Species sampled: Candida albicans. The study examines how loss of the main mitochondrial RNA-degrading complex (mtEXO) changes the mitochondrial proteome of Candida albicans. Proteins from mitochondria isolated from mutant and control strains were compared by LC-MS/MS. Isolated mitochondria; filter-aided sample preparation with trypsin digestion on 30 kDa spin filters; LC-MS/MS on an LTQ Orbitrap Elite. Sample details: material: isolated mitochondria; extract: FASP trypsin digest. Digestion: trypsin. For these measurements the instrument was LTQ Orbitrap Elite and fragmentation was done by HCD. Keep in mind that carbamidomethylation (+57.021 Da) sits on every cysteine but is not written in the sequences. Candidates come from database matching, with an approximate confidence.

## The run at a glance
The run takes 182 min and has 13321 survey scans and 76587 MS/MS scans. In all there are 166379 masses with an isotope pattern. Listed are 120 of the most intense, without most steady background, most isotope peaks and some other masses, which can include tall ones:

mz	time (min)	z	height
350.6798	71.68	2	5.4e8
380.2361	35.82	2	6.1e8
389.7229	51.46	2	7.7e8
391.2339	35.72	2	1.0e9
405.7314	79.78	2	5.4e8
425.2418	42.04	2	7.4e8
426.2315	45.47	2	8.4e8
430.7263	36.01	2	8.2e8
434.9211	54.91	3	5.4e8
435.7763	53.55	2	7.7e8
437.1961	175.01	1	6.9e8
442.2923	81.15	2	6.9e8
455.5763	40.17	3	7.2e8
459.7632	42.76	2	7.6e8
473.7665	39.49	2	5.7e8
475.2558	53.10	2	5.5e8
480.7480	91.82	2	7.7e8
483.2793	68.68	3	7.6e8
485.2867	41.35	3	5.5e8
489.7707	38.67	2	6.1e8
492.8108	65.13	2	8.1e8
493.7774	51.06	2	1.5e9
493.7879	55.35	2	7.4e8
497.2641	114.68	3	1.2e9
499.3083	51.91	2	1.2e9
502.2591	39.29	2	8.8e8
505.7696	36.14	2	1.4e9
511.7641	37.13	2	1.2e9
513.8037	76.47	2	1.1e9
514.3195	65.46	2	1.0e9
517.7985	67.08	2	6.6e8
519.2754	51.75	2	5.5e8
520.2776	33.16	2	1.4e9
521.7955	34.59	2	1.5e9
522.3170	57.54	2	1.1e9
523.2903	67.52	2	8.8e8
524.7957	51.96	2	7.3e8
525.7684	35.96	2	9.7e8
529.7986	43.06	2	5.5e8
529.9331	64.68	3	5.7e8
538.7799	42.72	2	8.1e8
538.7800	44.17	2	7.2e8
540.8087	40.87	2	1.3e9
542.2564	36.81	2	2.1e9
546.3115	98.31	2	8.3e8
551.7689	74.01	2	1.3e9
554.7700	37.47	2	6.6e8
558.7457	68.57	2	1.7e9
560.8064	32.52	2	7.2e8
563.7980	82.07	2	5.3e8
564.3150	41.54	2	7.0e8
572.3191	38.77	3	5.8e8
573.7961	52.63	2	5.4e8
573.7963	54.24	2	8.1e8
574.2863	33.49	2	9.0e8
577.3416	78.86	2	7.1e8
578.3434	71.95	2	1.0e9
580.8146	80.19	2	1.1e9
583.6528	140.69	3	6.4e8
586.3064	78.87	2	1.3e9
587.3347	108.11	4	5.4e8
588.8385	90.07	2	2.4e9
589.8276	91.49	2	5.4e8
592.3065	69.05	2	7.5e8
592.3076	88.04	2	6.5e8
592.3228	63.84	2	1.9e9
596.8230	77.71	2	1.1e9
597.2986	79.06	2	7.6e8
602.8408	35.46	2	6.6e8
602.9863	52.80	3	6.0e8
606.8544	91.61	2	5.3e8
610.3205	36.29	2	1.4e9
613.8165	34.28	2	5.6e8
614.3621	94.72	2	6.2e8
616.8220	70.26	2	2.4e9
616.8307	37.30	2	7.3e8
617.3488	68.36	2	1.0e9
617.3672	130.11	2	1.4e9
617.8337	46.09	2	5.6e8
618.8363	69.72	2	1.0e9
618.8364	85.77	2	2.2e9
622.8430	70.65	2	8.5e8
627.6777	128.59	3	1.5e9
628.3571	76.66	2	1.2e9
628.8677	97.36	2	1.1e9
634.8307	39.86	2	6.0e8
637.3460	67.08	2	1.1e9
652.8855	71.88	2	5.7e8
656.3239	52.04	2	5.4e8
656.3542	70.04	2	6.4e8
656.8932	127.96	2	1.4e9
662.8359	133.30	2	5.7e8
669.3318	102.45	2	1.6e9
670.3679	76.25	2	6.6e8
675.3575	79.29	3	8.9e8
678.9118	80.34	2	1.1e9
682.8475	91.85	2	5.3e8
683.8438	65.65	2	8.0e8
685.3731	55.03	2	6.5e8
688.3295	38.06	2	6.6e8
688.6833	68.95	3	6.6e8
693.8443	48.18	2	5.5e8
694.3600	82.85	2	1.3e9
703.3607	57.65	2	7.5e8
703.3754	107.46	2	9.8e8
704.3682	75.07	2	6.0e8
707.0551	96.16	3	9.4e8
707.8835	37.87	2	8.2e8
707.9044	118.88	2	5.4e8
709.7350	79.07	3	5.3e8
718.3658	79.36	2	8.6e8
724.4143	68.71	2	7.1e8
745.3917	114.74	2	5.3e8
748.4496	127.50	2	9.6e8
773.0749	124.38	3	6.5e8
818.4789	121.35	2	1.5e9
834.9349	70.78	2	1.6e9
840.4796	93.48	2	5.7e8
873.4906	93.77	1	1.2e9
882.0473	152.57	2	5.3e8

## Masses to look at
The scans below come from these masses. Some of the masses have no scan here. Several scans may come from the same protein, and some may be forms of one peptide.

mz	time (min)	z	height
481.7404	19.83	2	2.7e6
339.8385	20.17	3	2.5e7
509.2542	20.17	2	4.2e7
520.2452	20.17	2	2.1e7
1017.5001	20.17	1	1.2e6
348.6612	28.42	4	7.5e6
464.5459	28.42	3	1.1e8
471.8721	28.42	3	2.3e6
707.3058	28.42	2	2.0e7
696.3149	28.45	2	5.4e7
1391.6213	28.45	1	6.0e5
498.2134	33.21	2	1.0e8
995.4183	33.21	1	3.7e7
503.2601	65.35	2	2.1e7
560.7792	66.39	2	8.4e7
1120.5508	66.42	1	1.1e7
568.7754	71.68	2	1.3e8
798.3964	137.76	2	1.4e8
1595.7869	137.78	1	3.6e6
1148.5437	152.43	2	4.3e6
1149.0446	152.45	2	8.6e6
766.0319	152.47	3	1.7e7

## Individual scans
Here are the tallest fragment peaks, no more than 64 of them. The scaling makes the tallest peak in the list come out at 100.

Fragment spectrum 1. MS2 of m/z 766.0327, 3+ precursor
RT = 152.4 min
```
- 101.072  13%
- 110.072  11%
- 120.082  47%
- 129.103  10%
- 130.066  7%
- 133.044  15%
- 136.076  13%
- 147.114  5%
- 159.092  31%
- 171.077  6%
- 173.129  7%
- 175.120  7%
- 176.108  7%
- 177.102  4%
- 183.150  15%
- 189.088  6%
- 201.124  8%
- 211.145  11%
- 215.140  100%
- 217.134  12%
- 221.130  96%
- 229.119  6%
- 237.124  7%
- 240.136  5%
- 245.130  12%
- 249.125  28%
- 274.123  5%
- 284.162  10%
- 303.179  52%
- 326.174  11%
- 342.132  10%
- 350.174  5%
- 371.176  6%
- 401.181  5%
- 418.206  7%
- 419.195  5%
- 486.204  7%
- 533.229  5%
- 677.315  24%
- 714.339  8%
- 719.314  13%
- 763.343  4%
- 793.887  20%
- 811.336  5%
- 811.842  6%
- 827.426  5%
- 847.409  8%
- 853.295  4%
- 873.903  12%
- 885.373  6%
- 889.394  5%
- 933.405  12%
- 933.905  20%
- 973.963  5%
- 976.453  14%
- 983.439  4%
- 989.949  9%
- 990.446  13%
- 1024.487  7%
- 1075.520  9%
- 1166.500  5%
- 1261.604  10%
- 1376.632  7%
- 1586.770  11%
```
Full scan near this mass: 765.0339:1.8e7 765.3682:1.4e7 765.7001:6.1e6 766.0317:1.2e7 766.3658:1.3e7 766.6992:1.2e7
Ions assigned: 175.120: y1; 303.179: y2; 418.206: y3; 533.229: y4; 719.314: y5; 847.409: y6; 976.453: y7; 1075.520: y8; 1261.604: y9; 1376.632: y10; 1586.770: y12; 793.887: y12^2+; 873.903: y13^2+; 973.963: y15^2+; 1024.487: y16^2+; 249.125: b2; 350.174: b3; 401.181: y3-17; 419.195: b4-18; 221.130: a2; 171.077: internal-TS-18; 173.129: internal-SL-28; 183.150: internal-PL-28; 189.088: internal-TS; 201.124: internal-SL; 211.145: internal-PL; 229.119: internal-LD; 274.123: internal-LC; 326.174: internal-PLD; 371.176: internal-LCP; 486.204: internal-CPLD; 101.072: imm Q; 120.082: imm F; 133.044: imm C(cam); 159.092: imm W
Likeliest peptide: TFTSLCPLDWVEKWDDQR (confidence 99%)

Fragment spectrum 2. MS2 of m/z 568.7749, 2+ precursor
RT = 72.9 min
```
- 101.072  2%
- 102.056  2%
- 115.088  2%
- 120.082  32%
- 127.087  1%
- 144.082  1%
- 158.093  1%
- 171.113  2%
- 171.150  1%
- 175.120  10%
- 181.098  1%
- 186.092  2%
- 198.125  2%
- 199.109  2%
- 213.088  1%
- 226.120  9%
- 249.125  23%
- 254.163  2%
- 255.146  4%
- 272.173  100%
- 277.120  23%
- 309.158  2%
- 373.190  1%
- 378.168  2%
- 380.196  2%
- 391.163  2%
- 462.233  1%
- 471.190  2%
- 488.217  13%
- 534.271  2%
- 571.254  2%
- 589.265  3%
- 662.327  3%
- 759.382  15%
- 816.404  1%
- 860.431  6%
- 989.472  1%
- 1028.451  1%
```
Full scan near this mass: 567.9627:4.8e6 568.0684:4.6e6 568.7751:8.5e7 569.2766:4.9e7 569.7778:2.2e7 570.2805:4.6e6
Ions assigned: 175.120: y1; 272.173: y2; 534.271: y4; 662.327: y5; 759.382: y6; 380.196: y6^2+; 860.431: y7; 989.472: y8; 277.120: b2; 378.168: b3; 158.093: y1-17; 254.163: y2-18; 255.146: y2-17; 249.125: a2; 171.113: internal-TP-28; 181.098: internal-TP-18; 198.125: internal-PQ-28; 199.109: internal-TP; 213.088: internal-DP; 226.120: internal-PQ; 373.190: internal-PQF; 391.163: internal-QFD; 488.217: internal-PQFD; 101.072: imm Q; 102.056: imm E; 120.082: imm F
Likeliest peptide: FETPQFDPR (confidence 99%)

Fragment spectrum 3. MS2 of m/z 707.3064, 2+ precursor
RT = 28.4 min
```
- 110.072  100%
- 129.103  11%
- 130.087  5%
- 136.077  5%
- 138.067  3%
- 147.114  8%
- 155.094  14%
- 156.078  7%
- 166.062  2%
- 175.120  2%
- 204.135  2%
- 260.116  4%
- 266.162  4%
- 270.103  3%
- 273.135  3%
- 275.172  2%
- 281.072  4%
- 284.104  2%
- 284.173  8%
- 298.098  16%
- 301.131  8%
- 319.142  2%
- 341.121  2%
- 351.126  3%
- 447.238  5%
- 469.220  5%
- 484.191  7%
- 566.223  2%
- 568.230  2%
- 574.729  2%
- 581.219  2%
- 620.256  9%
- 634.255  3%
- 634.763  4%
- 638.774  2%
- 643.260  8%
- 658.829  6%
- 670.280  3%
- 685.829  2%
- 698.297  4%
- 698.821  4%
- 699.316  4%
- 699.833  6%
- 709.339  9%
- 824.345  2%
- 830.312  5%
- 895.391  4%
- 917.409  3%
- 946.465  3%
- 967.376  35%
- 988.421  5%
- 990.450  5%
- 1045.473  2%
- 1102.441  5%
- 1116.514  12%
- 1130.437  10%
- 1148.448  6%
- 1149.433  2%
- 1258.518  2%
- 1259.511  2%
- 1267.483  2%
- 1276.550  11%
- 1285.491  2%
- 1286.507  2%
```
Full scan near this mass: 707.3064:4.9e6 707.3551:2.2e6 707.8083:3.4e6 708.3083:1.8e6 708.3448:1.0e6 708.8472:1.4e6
Ions assigned: 147.114: y1; 284.173: y2; 447.238: y3; 917.409: y7; 1045.473: y8; 1116.514: y9; 1276.550: y10; 638.774: y10^2+; 298.098: b2; 568.230: b5; 967.376: b8; 484.191: b8^2+; 1130.437: b9; 1267.483: b10; 634.255: b10^2+; 129.103: y1-18; 130.087: y1-17; 266.162: y2-18; 1258.518: y10-18; 1259.511: y10-17; 351.126: b3-18; 270.103: a2; 1102.441: a9; 698.297: p-18^2+; 273.135: internal-YH-28; 301.131: internal-YH; 110.072: imm H; 136.077: imm Y; 634.763: b10^2+ M+1
Likeliest peptide: HCAQAYVDYHK + a sodium ion in place of a proton (+21.982 Da) (site open) (confidence 90%)

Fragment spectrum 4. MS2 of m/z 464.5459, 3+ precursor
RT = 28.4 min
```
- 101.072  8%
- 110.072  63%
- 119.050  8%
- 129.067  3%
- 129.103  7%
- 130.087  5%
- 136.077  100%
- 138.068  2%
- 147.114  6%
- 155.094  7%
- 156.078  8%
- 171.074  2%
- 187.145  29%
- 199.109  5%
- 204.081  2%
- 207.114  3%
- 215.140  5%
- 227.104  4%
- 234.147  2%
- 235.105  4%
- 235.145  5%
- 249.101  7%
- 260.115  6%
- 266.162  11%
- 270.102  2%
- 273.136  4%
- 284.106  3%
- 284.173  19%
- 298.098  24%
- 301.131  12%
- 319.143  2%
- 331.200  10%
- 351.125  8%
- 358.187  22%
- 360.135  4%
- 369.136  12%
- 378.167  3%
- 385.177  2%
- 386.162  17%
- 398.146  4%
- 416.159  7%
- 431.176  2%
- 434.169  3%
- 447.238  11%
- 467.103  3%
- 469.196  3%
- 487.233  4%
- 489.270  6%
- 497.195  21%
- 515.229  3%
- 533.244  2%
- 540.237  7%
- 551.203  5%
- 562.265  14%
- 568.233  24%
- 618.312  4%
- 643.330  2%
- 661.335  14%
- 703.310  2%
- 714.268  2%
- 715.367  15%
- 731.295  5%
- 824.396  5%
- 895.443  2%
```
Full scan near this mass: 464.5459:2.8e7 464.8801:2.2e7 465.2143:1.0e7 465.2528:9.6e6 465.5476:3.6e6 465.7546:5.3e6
Compared with scan 3, this peptide measures about 21.98 Da lighter. Shared peaks include scan 3's b2, b5, y1, y2 and y3. Shifted by that mass: scan 3's y7 to 895.443.
Ions assigned: 147.114: y1; 284.173: y2; 447.238: y3; 562.265: y4; 661.335: y5; 824.396: y6; 895.443: y7; 298.098: b2; 369.136: b3; 497.195: b4; 249.101: b4^2+; 568.233: b5; 731.295: b6; 129.103: y1-18; 130.087: y1-17; 266.162: y2-18; 643.330: y5-18; 351.125: b3-18; 551.203: b5-17; 714.268: b6-17; 270.102: a2; 540.237: a5; 273.136: internal-YH-28; 301.131: internal-YH; 360.135: internal-CAQ; 378.167: internal-YVD; 416.159: internal-DYH; 431.176: internal-CAQA; 515.229: internal-VDYH; 101.072: imm Q; 110.072: imm H; 136.077: imm Y
Likeliest peptide: HCAQAYVDYHK (confidence 99%)
Likely interfering peptide: TLPESAPSK, charge 2, m/z 465.25; its peaks: 215.140: b2; 234.147: y2; 331.200: y3; 489.270: y5; 618.312: y6; 715.367: y7

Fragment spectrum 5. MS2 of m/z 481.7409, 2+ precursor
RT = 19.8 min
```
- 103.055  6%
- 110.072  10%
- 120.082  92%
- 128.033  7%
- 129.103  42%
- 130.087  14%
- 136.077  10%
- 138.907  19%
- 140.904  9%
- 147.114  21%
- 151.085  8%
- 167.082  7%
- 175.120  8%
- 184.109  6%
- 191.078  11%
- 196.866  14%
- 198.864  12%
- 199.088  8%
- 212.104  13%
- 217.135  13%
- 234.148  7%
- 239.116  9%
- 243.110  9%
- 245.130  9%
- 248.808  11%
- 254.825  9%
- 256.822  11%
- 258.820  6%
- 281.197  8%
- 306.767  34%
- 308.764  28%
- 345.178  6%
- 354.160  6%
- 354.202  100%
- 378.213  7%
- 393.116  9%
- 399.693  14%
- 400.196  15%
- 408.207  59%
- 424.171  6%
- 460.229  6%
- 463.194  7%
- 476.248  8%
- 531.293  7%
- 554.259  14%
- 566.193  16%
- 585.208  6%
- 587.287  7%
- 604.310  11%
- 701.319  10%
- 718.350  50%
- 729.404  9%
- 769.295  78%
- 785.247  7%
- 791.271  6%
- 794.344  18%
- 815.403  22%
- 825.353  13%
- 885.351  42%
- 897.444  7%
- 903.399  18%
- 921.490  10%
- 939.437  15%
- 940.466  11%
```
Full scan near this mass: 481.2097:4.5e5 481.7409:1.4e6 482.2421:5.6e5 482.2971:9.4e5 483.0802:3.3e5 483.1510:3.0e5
Ions assigned: 147.114: y1; 234.148: y2; 476.248: y4; 604.310: y5; 718.350: y6; 815.403: y7; 408.207: y7^2+; 245.130: b2; 129.103: y1-18; 130.087: y1-17; 345.178: y3-17; 587.287: y5-17; 701.319: y6-17; 399.693: y7-17^2+; 217.135: a2; 120.082: imm F
Likeliest peptide: FPNQNQSK (confidence 99%)

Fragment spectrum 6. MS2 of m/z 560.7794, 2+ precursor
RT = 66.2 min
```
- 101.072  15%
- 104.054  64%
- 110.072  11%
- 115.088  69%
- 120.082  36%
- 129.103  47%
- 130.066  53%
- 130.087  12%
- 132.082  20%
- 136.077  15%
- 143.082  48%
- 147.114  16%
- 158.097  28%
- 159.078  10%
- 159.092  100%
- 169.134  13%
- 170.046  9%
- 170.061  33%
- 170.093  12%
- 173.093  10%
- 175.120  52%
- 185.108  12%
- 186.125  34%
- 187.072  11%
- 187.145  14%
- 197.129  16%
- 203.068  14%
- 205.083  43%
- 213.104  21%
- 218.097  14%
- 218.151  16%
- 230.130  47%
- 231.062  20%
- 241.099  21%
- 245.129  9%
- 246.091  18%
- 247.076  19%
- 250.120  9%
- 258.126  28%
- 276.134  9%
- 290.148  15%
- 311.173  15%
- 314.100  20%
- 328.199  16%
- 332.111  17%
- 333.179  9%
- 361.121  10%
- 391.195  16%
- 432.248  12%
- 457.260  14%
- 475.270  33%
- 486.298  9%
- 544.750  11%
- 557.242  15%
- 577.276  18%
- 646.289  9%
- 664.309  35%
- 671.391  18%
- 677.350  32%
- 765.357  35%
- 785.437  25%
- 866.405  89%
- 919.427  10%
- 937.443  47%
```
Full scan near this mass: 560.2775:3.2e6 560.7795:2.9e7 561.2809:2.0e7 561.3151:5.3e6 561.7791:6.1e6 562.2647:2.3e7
Ions assigned: 205.083: y2; 646.289: y6; 143.082: b2; 328.199: b4; 475.270: b5; 671.391: b7; 785.437: b8; 187.072: y2-18; 311.173: b4-17; 457.260: b5-18; 115.088: a2; 361.121: internal-NMD; 557.242: internal-PVNMD; 104.054: imm M; 120.082: imm F
Likeliest peptide: AAGKFPVNMDA (confidence 99%)

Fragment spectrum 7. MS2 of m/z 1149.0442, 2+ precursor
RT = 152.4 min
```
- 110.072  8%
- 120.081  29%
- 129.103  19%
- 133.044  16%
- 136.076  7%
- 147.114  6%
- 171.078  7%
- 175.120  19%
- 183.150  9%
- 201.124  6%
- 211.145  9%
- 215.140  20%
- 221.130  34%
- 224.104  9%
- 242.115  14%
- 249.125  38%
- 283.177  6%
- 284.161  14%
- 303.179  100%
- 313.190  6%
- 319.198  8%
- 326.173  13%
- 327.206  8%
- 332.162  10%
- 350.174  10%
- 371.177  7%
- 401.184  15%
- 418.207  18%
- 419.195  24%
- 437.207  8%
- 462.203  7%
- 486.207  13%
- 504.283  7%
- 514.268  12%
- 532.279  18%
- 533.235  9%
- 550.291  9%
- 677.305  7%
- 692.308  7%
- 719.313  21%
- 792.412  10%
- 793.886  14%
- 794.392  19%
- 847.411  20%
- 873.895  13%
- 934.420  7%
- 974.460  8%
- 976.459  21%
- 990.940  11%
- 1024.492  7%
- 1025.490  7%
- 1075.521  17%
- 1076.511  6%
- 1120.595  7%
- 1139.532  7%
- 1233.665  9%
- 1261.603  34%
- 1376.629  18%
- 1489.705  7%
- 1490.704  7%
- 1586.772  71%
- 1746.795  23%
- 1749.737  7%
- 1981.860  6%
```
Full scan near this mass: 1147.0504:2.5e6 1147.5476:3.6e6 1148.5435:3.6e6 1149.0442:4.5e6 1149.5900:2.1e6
Ions assigned: 175.120: y1; 303.179: y2; 418.207: y3; 533.235: y4; 719.313: y5; 847.411: y6; 976.459: y7; 1075.521: y8; 1261.603: y9; 1376.629: y10; 1489.705: y11; 1586.772: y12; 793.886: y12^2+; 1746.795: y13; 873.895: y13^2+; 1024.492: y16^2+; 249.125: b2; 350.174: b3; 437.207: b4; 550.291: b5; 401.184: y3-17; 332.162: b3-18; 419.195: b4-18; 532.279: b5-18; 692.308: b6-18; 221.130: a2; 1139.532: p-18^2+; 183.150: internal-PL-28; 201.124: internal-SL; 211.145: internal-PL; 326.173: internal-PLD; 371.177: internal-LCP; 462.203: internal-TSLC; 486.207: internal-CPLD; 514.268: internal-LDWV; 120.081: imm F; 133.044: imm C(cam); 794.392: y12^2+ M+1; 1490.704: y11 M+1
Likeliest peptide: TFTSLCPLDWVEKWDDQR picked at isotope +1 (confidence 99%)

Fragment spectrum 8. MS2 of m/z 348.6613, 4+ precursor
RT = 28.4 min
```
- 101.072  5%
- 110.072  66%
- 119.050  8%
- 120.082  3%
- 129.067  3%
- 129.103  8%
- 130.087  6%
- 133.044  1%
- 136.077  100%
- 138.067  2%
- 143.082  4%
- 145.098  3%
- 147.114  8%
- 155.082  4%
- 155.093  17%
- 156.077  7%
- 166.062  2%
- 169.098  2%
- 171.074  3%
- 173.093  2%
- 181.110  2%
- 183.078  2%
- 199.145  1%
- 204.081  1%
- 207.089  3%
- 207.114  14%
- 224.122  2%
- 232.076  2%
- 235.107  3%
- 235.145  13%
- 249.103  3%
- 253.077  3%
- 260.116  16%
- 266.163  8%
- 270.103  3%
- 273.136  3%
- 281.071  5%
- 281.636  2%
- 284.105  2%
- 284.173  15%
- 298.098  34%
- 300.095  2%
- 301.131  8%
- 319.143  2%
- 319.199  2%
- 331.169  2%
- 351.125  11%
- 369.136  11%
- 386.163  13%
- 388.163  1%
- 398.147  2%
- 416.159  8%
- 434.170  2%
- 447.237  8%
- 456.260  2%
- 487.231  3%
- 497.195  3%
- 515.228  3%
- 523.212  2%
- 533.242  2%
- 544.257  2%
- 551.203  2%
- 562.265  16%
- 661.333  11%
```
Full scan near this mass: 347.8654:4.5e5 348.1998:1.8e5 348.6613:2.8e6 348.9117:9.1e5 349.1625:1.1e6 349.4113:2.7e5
The same neutral mass as scan 4, in a different charge state and at about the same time. Recurring here: that scan's b3, b4, b4^2+, y1, y2, y3, y4 and y5.
Ions assigned: 147.114: y1; 284.173: y2; 447.237: y3; 224.122: y3^2+; 562.265: y4; 281.636: y4^2+; 661.333: y5; 331.169: y5^2+; 298.098: b2; 369.136: b3; 497.195: b4; 249.103: b4^2+; 129.103: y1-18; 130.087: y1-17; 266.163: y2-18; 544.257: y4-18; 351.125: b3-18; 551.203: b5-17; 270.103: a2; 204.081: internal-CA-28; 207.114: internal-AY-28; 232.076: internal-CA; 235.107: internal-AY; 273.136: internal-YH-28; 301.131: internal-YH; 416.159: internal-DYH; 515.228: internal-VDYH; 101.072: imm Q; 110.072: imm H; 133.044: imm C(cam); 136.077: imm Y
Likeliest peptide: HCAQAYVDYHK (confidence 99%)

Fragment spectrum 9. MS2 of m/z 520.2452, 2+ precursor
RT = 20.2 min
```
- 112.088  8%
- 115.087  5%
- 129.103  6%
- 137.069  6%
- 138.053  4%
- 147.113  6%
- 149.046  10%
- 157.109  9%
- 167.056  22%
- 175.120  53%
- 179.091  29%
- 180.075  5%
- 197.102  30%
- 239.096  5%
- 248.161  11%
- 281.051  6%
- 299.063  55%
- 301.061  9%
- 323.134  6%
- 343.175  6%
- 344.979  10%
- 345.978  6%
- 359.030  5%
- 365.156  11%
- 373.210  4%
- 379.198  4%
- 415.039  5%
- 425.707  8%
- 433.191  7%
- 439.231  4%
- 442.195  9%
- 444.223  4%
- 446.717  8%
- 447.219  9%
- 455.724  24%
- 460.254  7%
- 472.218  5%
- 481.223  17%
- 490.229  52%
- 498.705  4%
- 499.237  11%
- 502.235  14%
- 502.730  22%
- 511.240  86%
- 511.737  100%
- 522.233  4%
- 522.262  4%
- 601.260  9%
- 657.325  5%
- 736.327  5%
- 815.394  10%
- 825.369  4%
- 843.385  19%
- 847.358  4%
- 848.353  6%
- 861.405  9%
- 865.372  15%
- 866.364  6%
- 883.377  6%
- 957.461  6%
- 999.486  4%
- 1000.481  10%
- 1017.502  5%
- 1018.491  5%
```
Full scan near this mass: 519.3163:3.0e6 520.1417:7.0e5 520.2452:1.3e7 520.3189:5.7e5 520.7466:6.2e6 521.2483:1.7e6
Ions assigned: 175.120: y1; 439.231: y3; 455.724: y7^2+; 343.175: b3; 472.218: b4; 601.260: b5; 865.372: b7; 433.191: b7^2+; 157.109: y1-18; 446.717: y7-18^2+; 847.358: b7-18; 848.353: b7-17; 444.223: a4; 511.240: p-18^2+; 511.737: p-17^2+; 112.088: imm R-17; 447.219: y7-18^2+ M+1
Likeliest peptide: EGREELER and a sodium ion in place of a proton (+21.982 Da), position not fixed by the fragments (confidence 90%)

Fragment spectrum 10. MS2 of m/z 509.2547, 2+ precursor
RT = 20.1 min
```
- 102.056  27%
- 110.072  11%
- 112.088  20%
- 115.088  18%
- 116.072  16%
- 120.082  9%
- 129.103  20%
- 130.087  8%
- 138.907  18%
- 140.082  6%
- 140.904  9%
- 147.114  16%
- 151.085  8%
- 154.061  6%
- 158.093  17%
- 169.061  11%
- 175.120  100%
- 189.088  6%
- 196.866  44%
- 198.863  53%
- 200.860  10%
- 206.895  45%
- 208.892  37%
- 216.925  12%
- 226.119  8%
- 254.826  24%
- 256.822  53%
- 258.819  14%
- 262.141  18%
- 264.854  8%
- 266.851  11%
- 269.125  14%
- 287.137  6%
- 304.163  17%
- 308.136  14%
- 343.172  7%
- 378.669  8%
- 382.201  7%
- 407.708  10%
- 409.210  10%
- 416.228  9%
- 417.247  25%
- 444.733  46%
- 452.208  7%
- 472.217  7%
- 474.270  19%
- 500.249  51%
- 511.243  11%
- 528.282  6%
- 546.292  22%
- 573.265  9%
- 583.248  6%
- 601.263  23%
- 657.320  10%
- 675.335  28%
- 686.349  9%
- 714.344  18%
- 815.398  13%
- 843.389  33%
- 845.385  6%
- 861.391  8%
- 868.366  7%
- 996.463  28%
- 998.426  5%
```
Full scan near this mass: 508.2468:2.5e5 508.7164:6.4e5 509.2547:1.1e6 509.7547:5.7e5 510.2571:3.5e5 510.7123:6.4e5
Compared with scan 9, the neutral mass is about 21.98 Da lighter. The peaks in common include scan 9's b3, b4, b5 and y1. Moved by the same mass, divided by the ion's charge: that scan's b7 to 843.389, y3 to 417.247, y7^2+ to 444.733.
Ions assigned: 175.120: y1; 304.163: y2; 417.247: y3; 546.292: y4; 675.335: y5; 444.733: y7^2+; 343.172: b3; 472.217: b4; 601.263: b5; 714.344: b6; 843.389: b7; 158.093: y1-17; 287.137: y2-17; 528.282: y4-18; 657.320: y5-18; 407.708: y6-17^2+; 169.061: b2-18; 583.248: b5-18; 102.056: a1; 573.265: a5; 686.349: a6; 815.398: a7; 500.249: p-18^2+; 112.088: imm R-17
Likeliest peptide: EGREELER (confidence 99%)

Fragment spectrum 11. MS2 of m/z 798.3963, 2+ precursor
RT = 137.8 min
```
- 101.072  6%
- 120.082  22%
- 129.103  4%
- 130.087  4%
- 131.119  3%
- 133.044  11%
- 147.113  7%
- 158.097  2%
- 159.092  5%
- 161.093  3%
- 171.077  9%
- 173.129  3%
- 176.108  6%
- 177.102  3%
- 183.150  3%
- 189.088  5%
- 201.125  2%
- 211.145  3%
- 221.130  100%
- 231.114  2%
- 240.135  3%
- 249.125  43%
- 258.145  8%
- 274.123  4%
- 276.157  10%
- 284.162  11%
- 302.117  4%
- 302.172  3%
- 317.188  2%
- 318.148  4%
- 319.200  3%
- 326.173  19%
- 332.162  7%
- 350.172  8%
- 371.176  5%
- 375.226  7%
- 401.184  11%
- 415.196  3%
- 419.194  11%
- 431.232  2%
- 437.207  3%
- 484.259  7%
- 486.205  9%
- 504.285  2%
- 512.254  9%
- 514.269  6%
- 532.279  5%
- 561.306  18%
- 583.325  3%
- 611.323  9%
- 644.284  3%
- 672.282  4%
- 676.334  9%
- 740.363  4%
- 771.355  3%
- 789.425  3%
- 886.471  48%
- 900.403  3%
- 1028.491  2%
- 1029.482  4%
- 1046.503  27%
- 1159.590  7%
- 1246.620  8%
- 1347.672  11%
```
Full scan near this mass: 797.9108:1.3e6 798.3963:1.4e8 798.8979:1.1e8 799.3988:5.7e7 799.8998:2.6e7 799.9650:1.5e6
Compared with scan 1, this peptide measures about 700.30 Da lighter. Shared peaks include scan 1's b2 and b3. Shifted by that mass: scan 1's y6 to 147.113 (y1 here), y7 to 276.157 (y2 here), y8 to 375.226 (y3 here), y9 to 561.306 (y4 here), y10 to 676.334 (y5 here).
Ions assigned: 147.113: y1; 276.157: y2; 375.226: y3; 561.306: y4; 676.334: y5; 789.425: y6; 886.471: y7; 1046.503: y8; 1159.590: y9; 1246.620: y10; 1347.672: y11; 249.125: b2; 350.172: b3; 437.207: b4; 129.103: y1-18; 130.087: y1-17; 258.145: y2-18; 1028.491: y8-18; 1029.482: y8-17; 231.114: b2-18; 332.162: b3-18; 419.194: b4-18; 532.279: b5-18; 221.130: a2; 161.093: internal-TS-28; 171.077: internal-TS-18; 173.129: internal-SL-28; 183.150: internal-PL-28; 189.088: internal-TS; 201.125: internal-SL; 211.145: internal-PL; 274.123: internal-LC; 284.162: internal-TSL-18; 302.117: internal-DW; 302.172: internal-TSL; 326.173: internal-PLD; 371.176: internal-LCP; 401.184: internal-DWV; 484.259: internal-LCPL; 486.205: internal-CPLD; 512.254: internal-PLDW; 514.269: internal-LDWV; 611.323: internal-PLDWV; 740.363: internal-PLDWVE; 120.082: imm F; 133.044: imm C(cam); 159.092: imm W
Likeliest peptide: TFTSLCPLDWVEK (confidence 99%)

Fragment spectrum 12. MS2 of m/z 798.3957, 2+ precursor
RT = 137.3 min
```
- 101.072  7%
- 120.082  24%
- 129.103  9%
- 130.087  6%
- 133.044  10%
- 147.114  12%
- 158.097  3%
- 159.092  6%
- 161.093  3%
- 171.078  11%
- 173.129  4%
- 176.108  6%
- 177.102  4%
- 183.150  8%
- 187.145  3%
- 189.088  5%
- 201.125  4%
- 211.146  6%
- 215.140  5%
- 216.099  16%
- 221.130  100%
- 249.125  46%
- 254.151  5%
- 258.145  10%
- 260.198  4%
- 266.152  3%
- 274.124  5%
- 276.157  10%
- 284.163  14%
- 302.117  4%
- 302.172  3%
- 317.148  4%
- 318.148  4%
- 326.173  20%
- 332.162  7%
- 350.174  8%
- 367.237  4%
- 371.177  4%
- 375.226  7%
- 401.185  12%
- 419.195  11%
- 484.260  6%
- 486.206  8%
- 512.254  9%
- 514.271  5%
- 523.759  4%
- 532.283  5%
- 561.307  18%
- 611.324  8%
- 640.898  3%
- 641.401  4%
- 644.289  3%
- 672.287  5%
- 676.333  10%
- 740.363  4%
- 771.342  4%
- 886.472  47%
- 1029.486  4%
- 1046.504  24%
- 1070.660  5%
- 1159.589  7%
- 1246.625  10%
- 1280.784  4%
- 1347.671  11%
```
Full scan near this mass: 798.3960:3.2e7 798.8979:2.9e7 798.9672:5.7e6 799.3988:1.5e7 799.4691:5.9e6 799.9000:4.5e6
Same precursor as scan 11. The peaks in common include that scan's y3, y4, y5, y7, y8, y9, y10 and y11.
Ions assigned: 147.114: y1; 276.157: y2; 375.226: y3; 561.307: y4; 676.333: y5; 886.472: y7; 1046.504: y8; 523.759: y8^2+; 1159.589: y9; 1246.625: y10; 1347.671: y11; 249.125: b2; 350.174: b3; 129.103: y1-18; 130.087: y1-17; 258.145: y2-18; 1029.486: y8-17; 332.162: b3-18; 419.195: b4-18; 532.283: b5-18; 221.130: a2; 161.093: internal-TS-28; 171.078: internal-TS-18; 173.129: internal-SL-28; 183.150: internal-PL-28; 189.088: internal-TS; 201.125: internal-SL; 211.146: internal-PL; 274.124: internal-LC; 284.163: internal-TSL-18; 302.117: internal-DW; 302.172: internal-TSL; 326.173: internal-PLD; 371.177: internal-LCP; 401.185: internal-DWV; 484.260: internal-LCPL; 486.206: internal-CPLD; 512.254: internal-PLDW; 514.271: internal-LDWV; 611.324: internal-PLDWV; 740.363: internal-PLDWVE; 120.082: imm F; 133.044: imm C(cam); 159.092: imm W
Likeliest peptide: TFTSLCPLDWVEK (confidence 99%)

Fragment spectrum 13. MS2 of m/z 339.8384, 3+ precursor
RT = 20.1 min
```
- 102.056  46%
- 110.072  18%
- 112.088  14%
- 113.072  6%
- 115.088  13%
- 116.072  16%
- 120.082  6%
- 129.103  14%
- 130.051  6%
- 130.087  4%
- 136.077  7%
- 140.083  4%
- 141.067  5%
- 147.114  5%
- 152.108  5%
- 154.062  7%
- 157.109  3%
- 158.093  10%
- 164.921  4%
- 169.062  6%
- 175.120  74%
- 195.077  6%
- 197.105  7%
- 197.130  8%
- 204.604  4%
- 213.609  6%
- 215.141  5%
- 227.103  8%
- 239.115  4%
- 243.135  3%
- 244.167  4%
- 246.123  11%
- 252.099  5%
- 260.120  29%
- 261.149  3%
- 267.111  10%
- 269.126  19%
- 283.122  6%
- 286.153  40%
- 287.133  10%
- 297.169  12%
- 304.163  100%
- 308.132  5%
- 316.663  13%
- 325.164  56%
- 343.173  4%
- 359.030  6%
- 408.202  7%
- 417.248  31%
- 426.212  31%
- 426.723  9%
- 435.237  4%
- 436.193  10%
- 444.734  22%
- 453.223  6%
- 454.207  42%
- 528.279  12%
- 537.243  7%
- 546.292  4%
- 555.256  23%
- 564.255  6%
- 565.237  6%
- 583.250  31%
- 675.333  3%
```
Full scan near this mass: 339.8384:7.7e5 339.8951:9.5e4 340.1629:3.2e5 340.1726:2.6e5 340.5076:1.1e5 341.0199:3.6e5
Same neutral mass as scan 10, at another charge and at about the same time. Recurring here: that scan's b3, y1, y2, y3, y4, y5 and y7^2+.
Ions assigned: 175.120: y1; 304.163: y2; 417.248: y3; 546.292: y4; 675.333: y5; 444.734: y7^2+; 343.173: b3; 157.109: y1-18; 158.093: y1-17; 286.153: y2-18; 528.279: y4-18; 169.062: b2-18; 325.164: b3-18; 454.207: b4-18; 583.250: b5-18; 102.056: a1; 215.141: internal-EL-28; 243.135: internal-EL; 112.088: imm R-17
Likeliest peptide: EGREELER (confidence 99%)

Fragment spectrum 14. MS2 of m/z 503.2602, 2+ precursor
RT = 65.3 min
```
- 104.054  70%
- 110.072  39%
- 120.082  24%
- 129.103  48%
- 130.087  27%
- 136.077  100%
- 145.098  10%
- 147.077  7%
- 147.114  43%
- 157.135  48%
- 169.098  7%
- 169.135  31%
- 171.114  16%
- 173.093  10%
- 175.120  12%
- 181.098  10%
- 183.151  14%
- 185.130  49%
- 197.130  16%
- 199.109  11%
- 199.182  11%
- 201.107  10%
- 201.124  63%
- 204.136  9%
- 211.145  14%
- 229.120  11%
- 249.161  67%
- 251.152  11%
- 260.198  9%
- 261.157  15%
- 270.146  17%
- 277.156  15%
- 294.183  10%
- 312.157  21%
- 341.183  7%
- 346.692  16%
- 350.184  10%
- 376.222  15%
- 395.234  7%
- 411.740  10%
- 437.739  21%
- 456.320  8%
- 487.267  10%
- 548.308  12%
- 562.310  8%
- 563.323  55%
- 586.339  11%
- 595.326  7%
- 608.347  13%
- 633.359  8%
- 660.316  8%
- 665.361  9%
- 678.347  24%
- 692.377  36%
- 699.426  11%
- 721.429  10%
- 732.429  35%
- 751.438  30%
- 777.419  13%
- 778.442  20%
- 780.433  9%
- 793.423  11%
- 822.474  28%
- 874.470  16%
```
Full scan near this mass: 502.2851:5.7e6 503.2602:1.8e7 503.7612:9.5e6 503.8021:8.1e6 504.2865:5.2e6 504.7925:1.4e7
Ions assigned: 147.114: y1; 294.183: y2; 395.234: y3; 563.323: y5; 678.347: y6; 777.419: y7; 874.470: y8; 437.739: y8^2+; 129.103: y1-18; 130.087: y1-17; 277.156: y2-17; 201.107: a2; 270.146: internal-PAT; 312.157: internal-PVD; 104.054: imm M; 120.082: imm F
Likeliest peptide: MPVDPATFK (confidence 99%)

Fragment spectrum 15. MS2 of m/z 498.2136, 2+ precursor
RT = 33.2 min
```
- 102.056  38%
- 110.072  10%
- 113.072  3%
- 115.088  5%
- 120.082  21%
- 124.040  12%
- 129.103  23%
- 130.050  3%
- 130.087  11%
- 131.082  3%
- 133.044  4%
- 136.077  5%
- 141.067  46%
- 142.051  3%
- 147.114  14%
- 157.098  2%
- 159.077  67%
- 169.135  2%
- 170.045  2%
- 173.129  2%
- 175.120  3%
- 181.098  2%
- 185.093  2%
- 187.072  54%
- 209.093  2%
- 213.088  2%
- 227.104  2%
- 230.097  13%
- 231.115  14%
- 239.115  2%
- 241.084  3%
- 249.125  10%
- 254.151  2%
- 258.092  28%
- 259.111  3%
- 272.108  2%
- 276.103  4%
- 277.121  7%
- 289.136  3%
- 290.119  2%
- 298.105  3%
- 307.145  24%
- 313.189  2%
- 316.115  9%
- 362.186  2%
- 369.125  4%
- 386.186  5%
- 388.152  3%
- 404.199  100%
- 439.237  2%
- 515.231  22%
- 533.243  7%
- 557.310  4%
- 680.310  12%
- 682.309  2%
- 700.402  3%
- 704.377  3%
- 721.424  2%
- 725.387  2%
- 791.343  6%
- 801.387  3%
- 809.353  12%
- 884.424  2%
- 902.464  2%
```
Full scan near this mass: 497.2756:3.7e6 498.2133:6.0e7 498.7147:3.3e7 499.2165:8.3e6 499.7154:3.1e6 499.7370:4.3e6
Ions assigned: 147.114: y1; 307.145: y2; 404.199: y3; 533.243: y4; 680.310: y5; 809.353: y6; 187.072: b2; 316.115: b3; 129.103: y1-18; 130.087: y1-17; 289.136: y2-18; 290.119: y2-17; 386.186: y3-18; 515.231: y4-18; 791.343: y6-18; 298.105: b3-18; 159.077: a2; 209.093: internal-EP-18; 227.104: internal-EP; 230.097: internal-PC-28; 249.125: internal-EF-28; 258.092: internal-PC; 259.111: internal-EF-18; 277.121: internal-EF; 102.056: imm E; 120.082: imm F; 133.044: imm C(cam)
Likeliest peptide: GEEFEPCK (confidence 99%)

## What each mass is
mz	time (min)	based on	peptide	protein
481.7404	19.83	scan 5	FPNQNQSK	Cytochrome c oxidase subunit (A0A1D8PQD5)
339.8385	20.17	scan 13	EGREELER	QCR8
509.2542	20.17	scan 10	EGREELER	QCR8
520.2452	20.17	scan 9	EGREELER and a sodium ion in place of a proton (+21.982 Da), position not fixed by the fragments	QCR8
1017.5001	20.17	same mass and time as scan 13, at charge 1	EGREELER	QCR8
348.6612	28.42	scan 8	HCAQAYVDYHK	Cytochrome c oxidase subunit (A0A1D8PQD5)
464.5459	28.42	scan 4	HCAQAYVDYHK	Cytochrome c oxidase subunit (A0A1D8PQD5)
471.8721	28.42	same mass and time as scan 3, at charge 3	HCAQAYVDYHK, carrying a sodium ion in place of a proton (+21.982 Da) at an undetermined site	Cytochrome c oxidase subunit (A0A1D8PQD5)
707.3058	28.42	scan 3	HCAQAYVDYHK with a sodium ion in place of a proton (+21.982 Da) (unlocalised)	Cytochrome c oxidase subunit (A0A1D8PQD5)
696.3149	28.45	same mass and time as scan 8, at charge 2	HCAQAYVDYHK	Cytochrome c oxidase subunit (A0A1D8PQD5)
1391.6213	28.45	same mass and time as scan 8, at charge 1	HCAQAYVDYHK	Cytochrome c oxidase subunit (A0A1D8PQD5)
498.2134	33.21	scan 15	GEEFEPCK	Cytochrome c oxidase subunit (A0A1D8PQD5)
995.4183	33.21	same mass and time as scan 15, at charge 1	GEEFEPCK	Cytochrome c oxidase subunit (A0A1D8PQD5)
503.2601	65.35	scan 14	MPVDPATFK	Cytochrome c oxidase subunit (A0A1D8PQD5)
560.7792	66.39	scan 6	AAGKFPVNMDA	Cytochrome c oxidase subunit (A0A1D8PQD5)
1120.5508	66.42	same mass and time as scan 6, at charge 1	AAGKFPVNMDA	Cytochrome c oxidase subunit (A0A1D8PQD5)
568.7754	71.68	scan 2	FETPQFDPR	Cytochrome c oxidase subunit (A0A1D8PQD5)
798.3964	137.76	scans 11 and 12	TFTSLCPLDWVEK	Cytochrome c oxidase subunit (A0A1D8PQD5)
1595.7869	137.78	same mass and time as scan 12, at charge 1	TFTSLCPLDWVEK	Cytochrome c oxidase subunit (A0A1D8PQD5)
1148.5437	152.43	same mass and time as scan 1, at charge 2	TFTSLCPLDWVEKWDDQR	Cytochrome c oxidase subunit (A0A1D8PQD5)
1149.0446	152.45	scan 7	TFTSLCPLDWVEKWDDQR picked at isotope +1	Cytochrome c oxidase subunit (A0A1D8PQD5)
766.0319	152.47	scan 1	TFTSLCPLDWVEKWDDQR	Cytochrome c oxidase subunit (A0A1D8PQD5)

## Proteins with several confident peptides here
- Scans 1, 2, 3, 4, 5, 6, 7, 8, 11, 12, 14 and 15: 8 peptides of Cytochrome c oxidase subunit (CAALFM_C604250WA, A0A1D8PQD5). These scans cover residues 1-37, 43-50 and 55-83 of its 83 residues.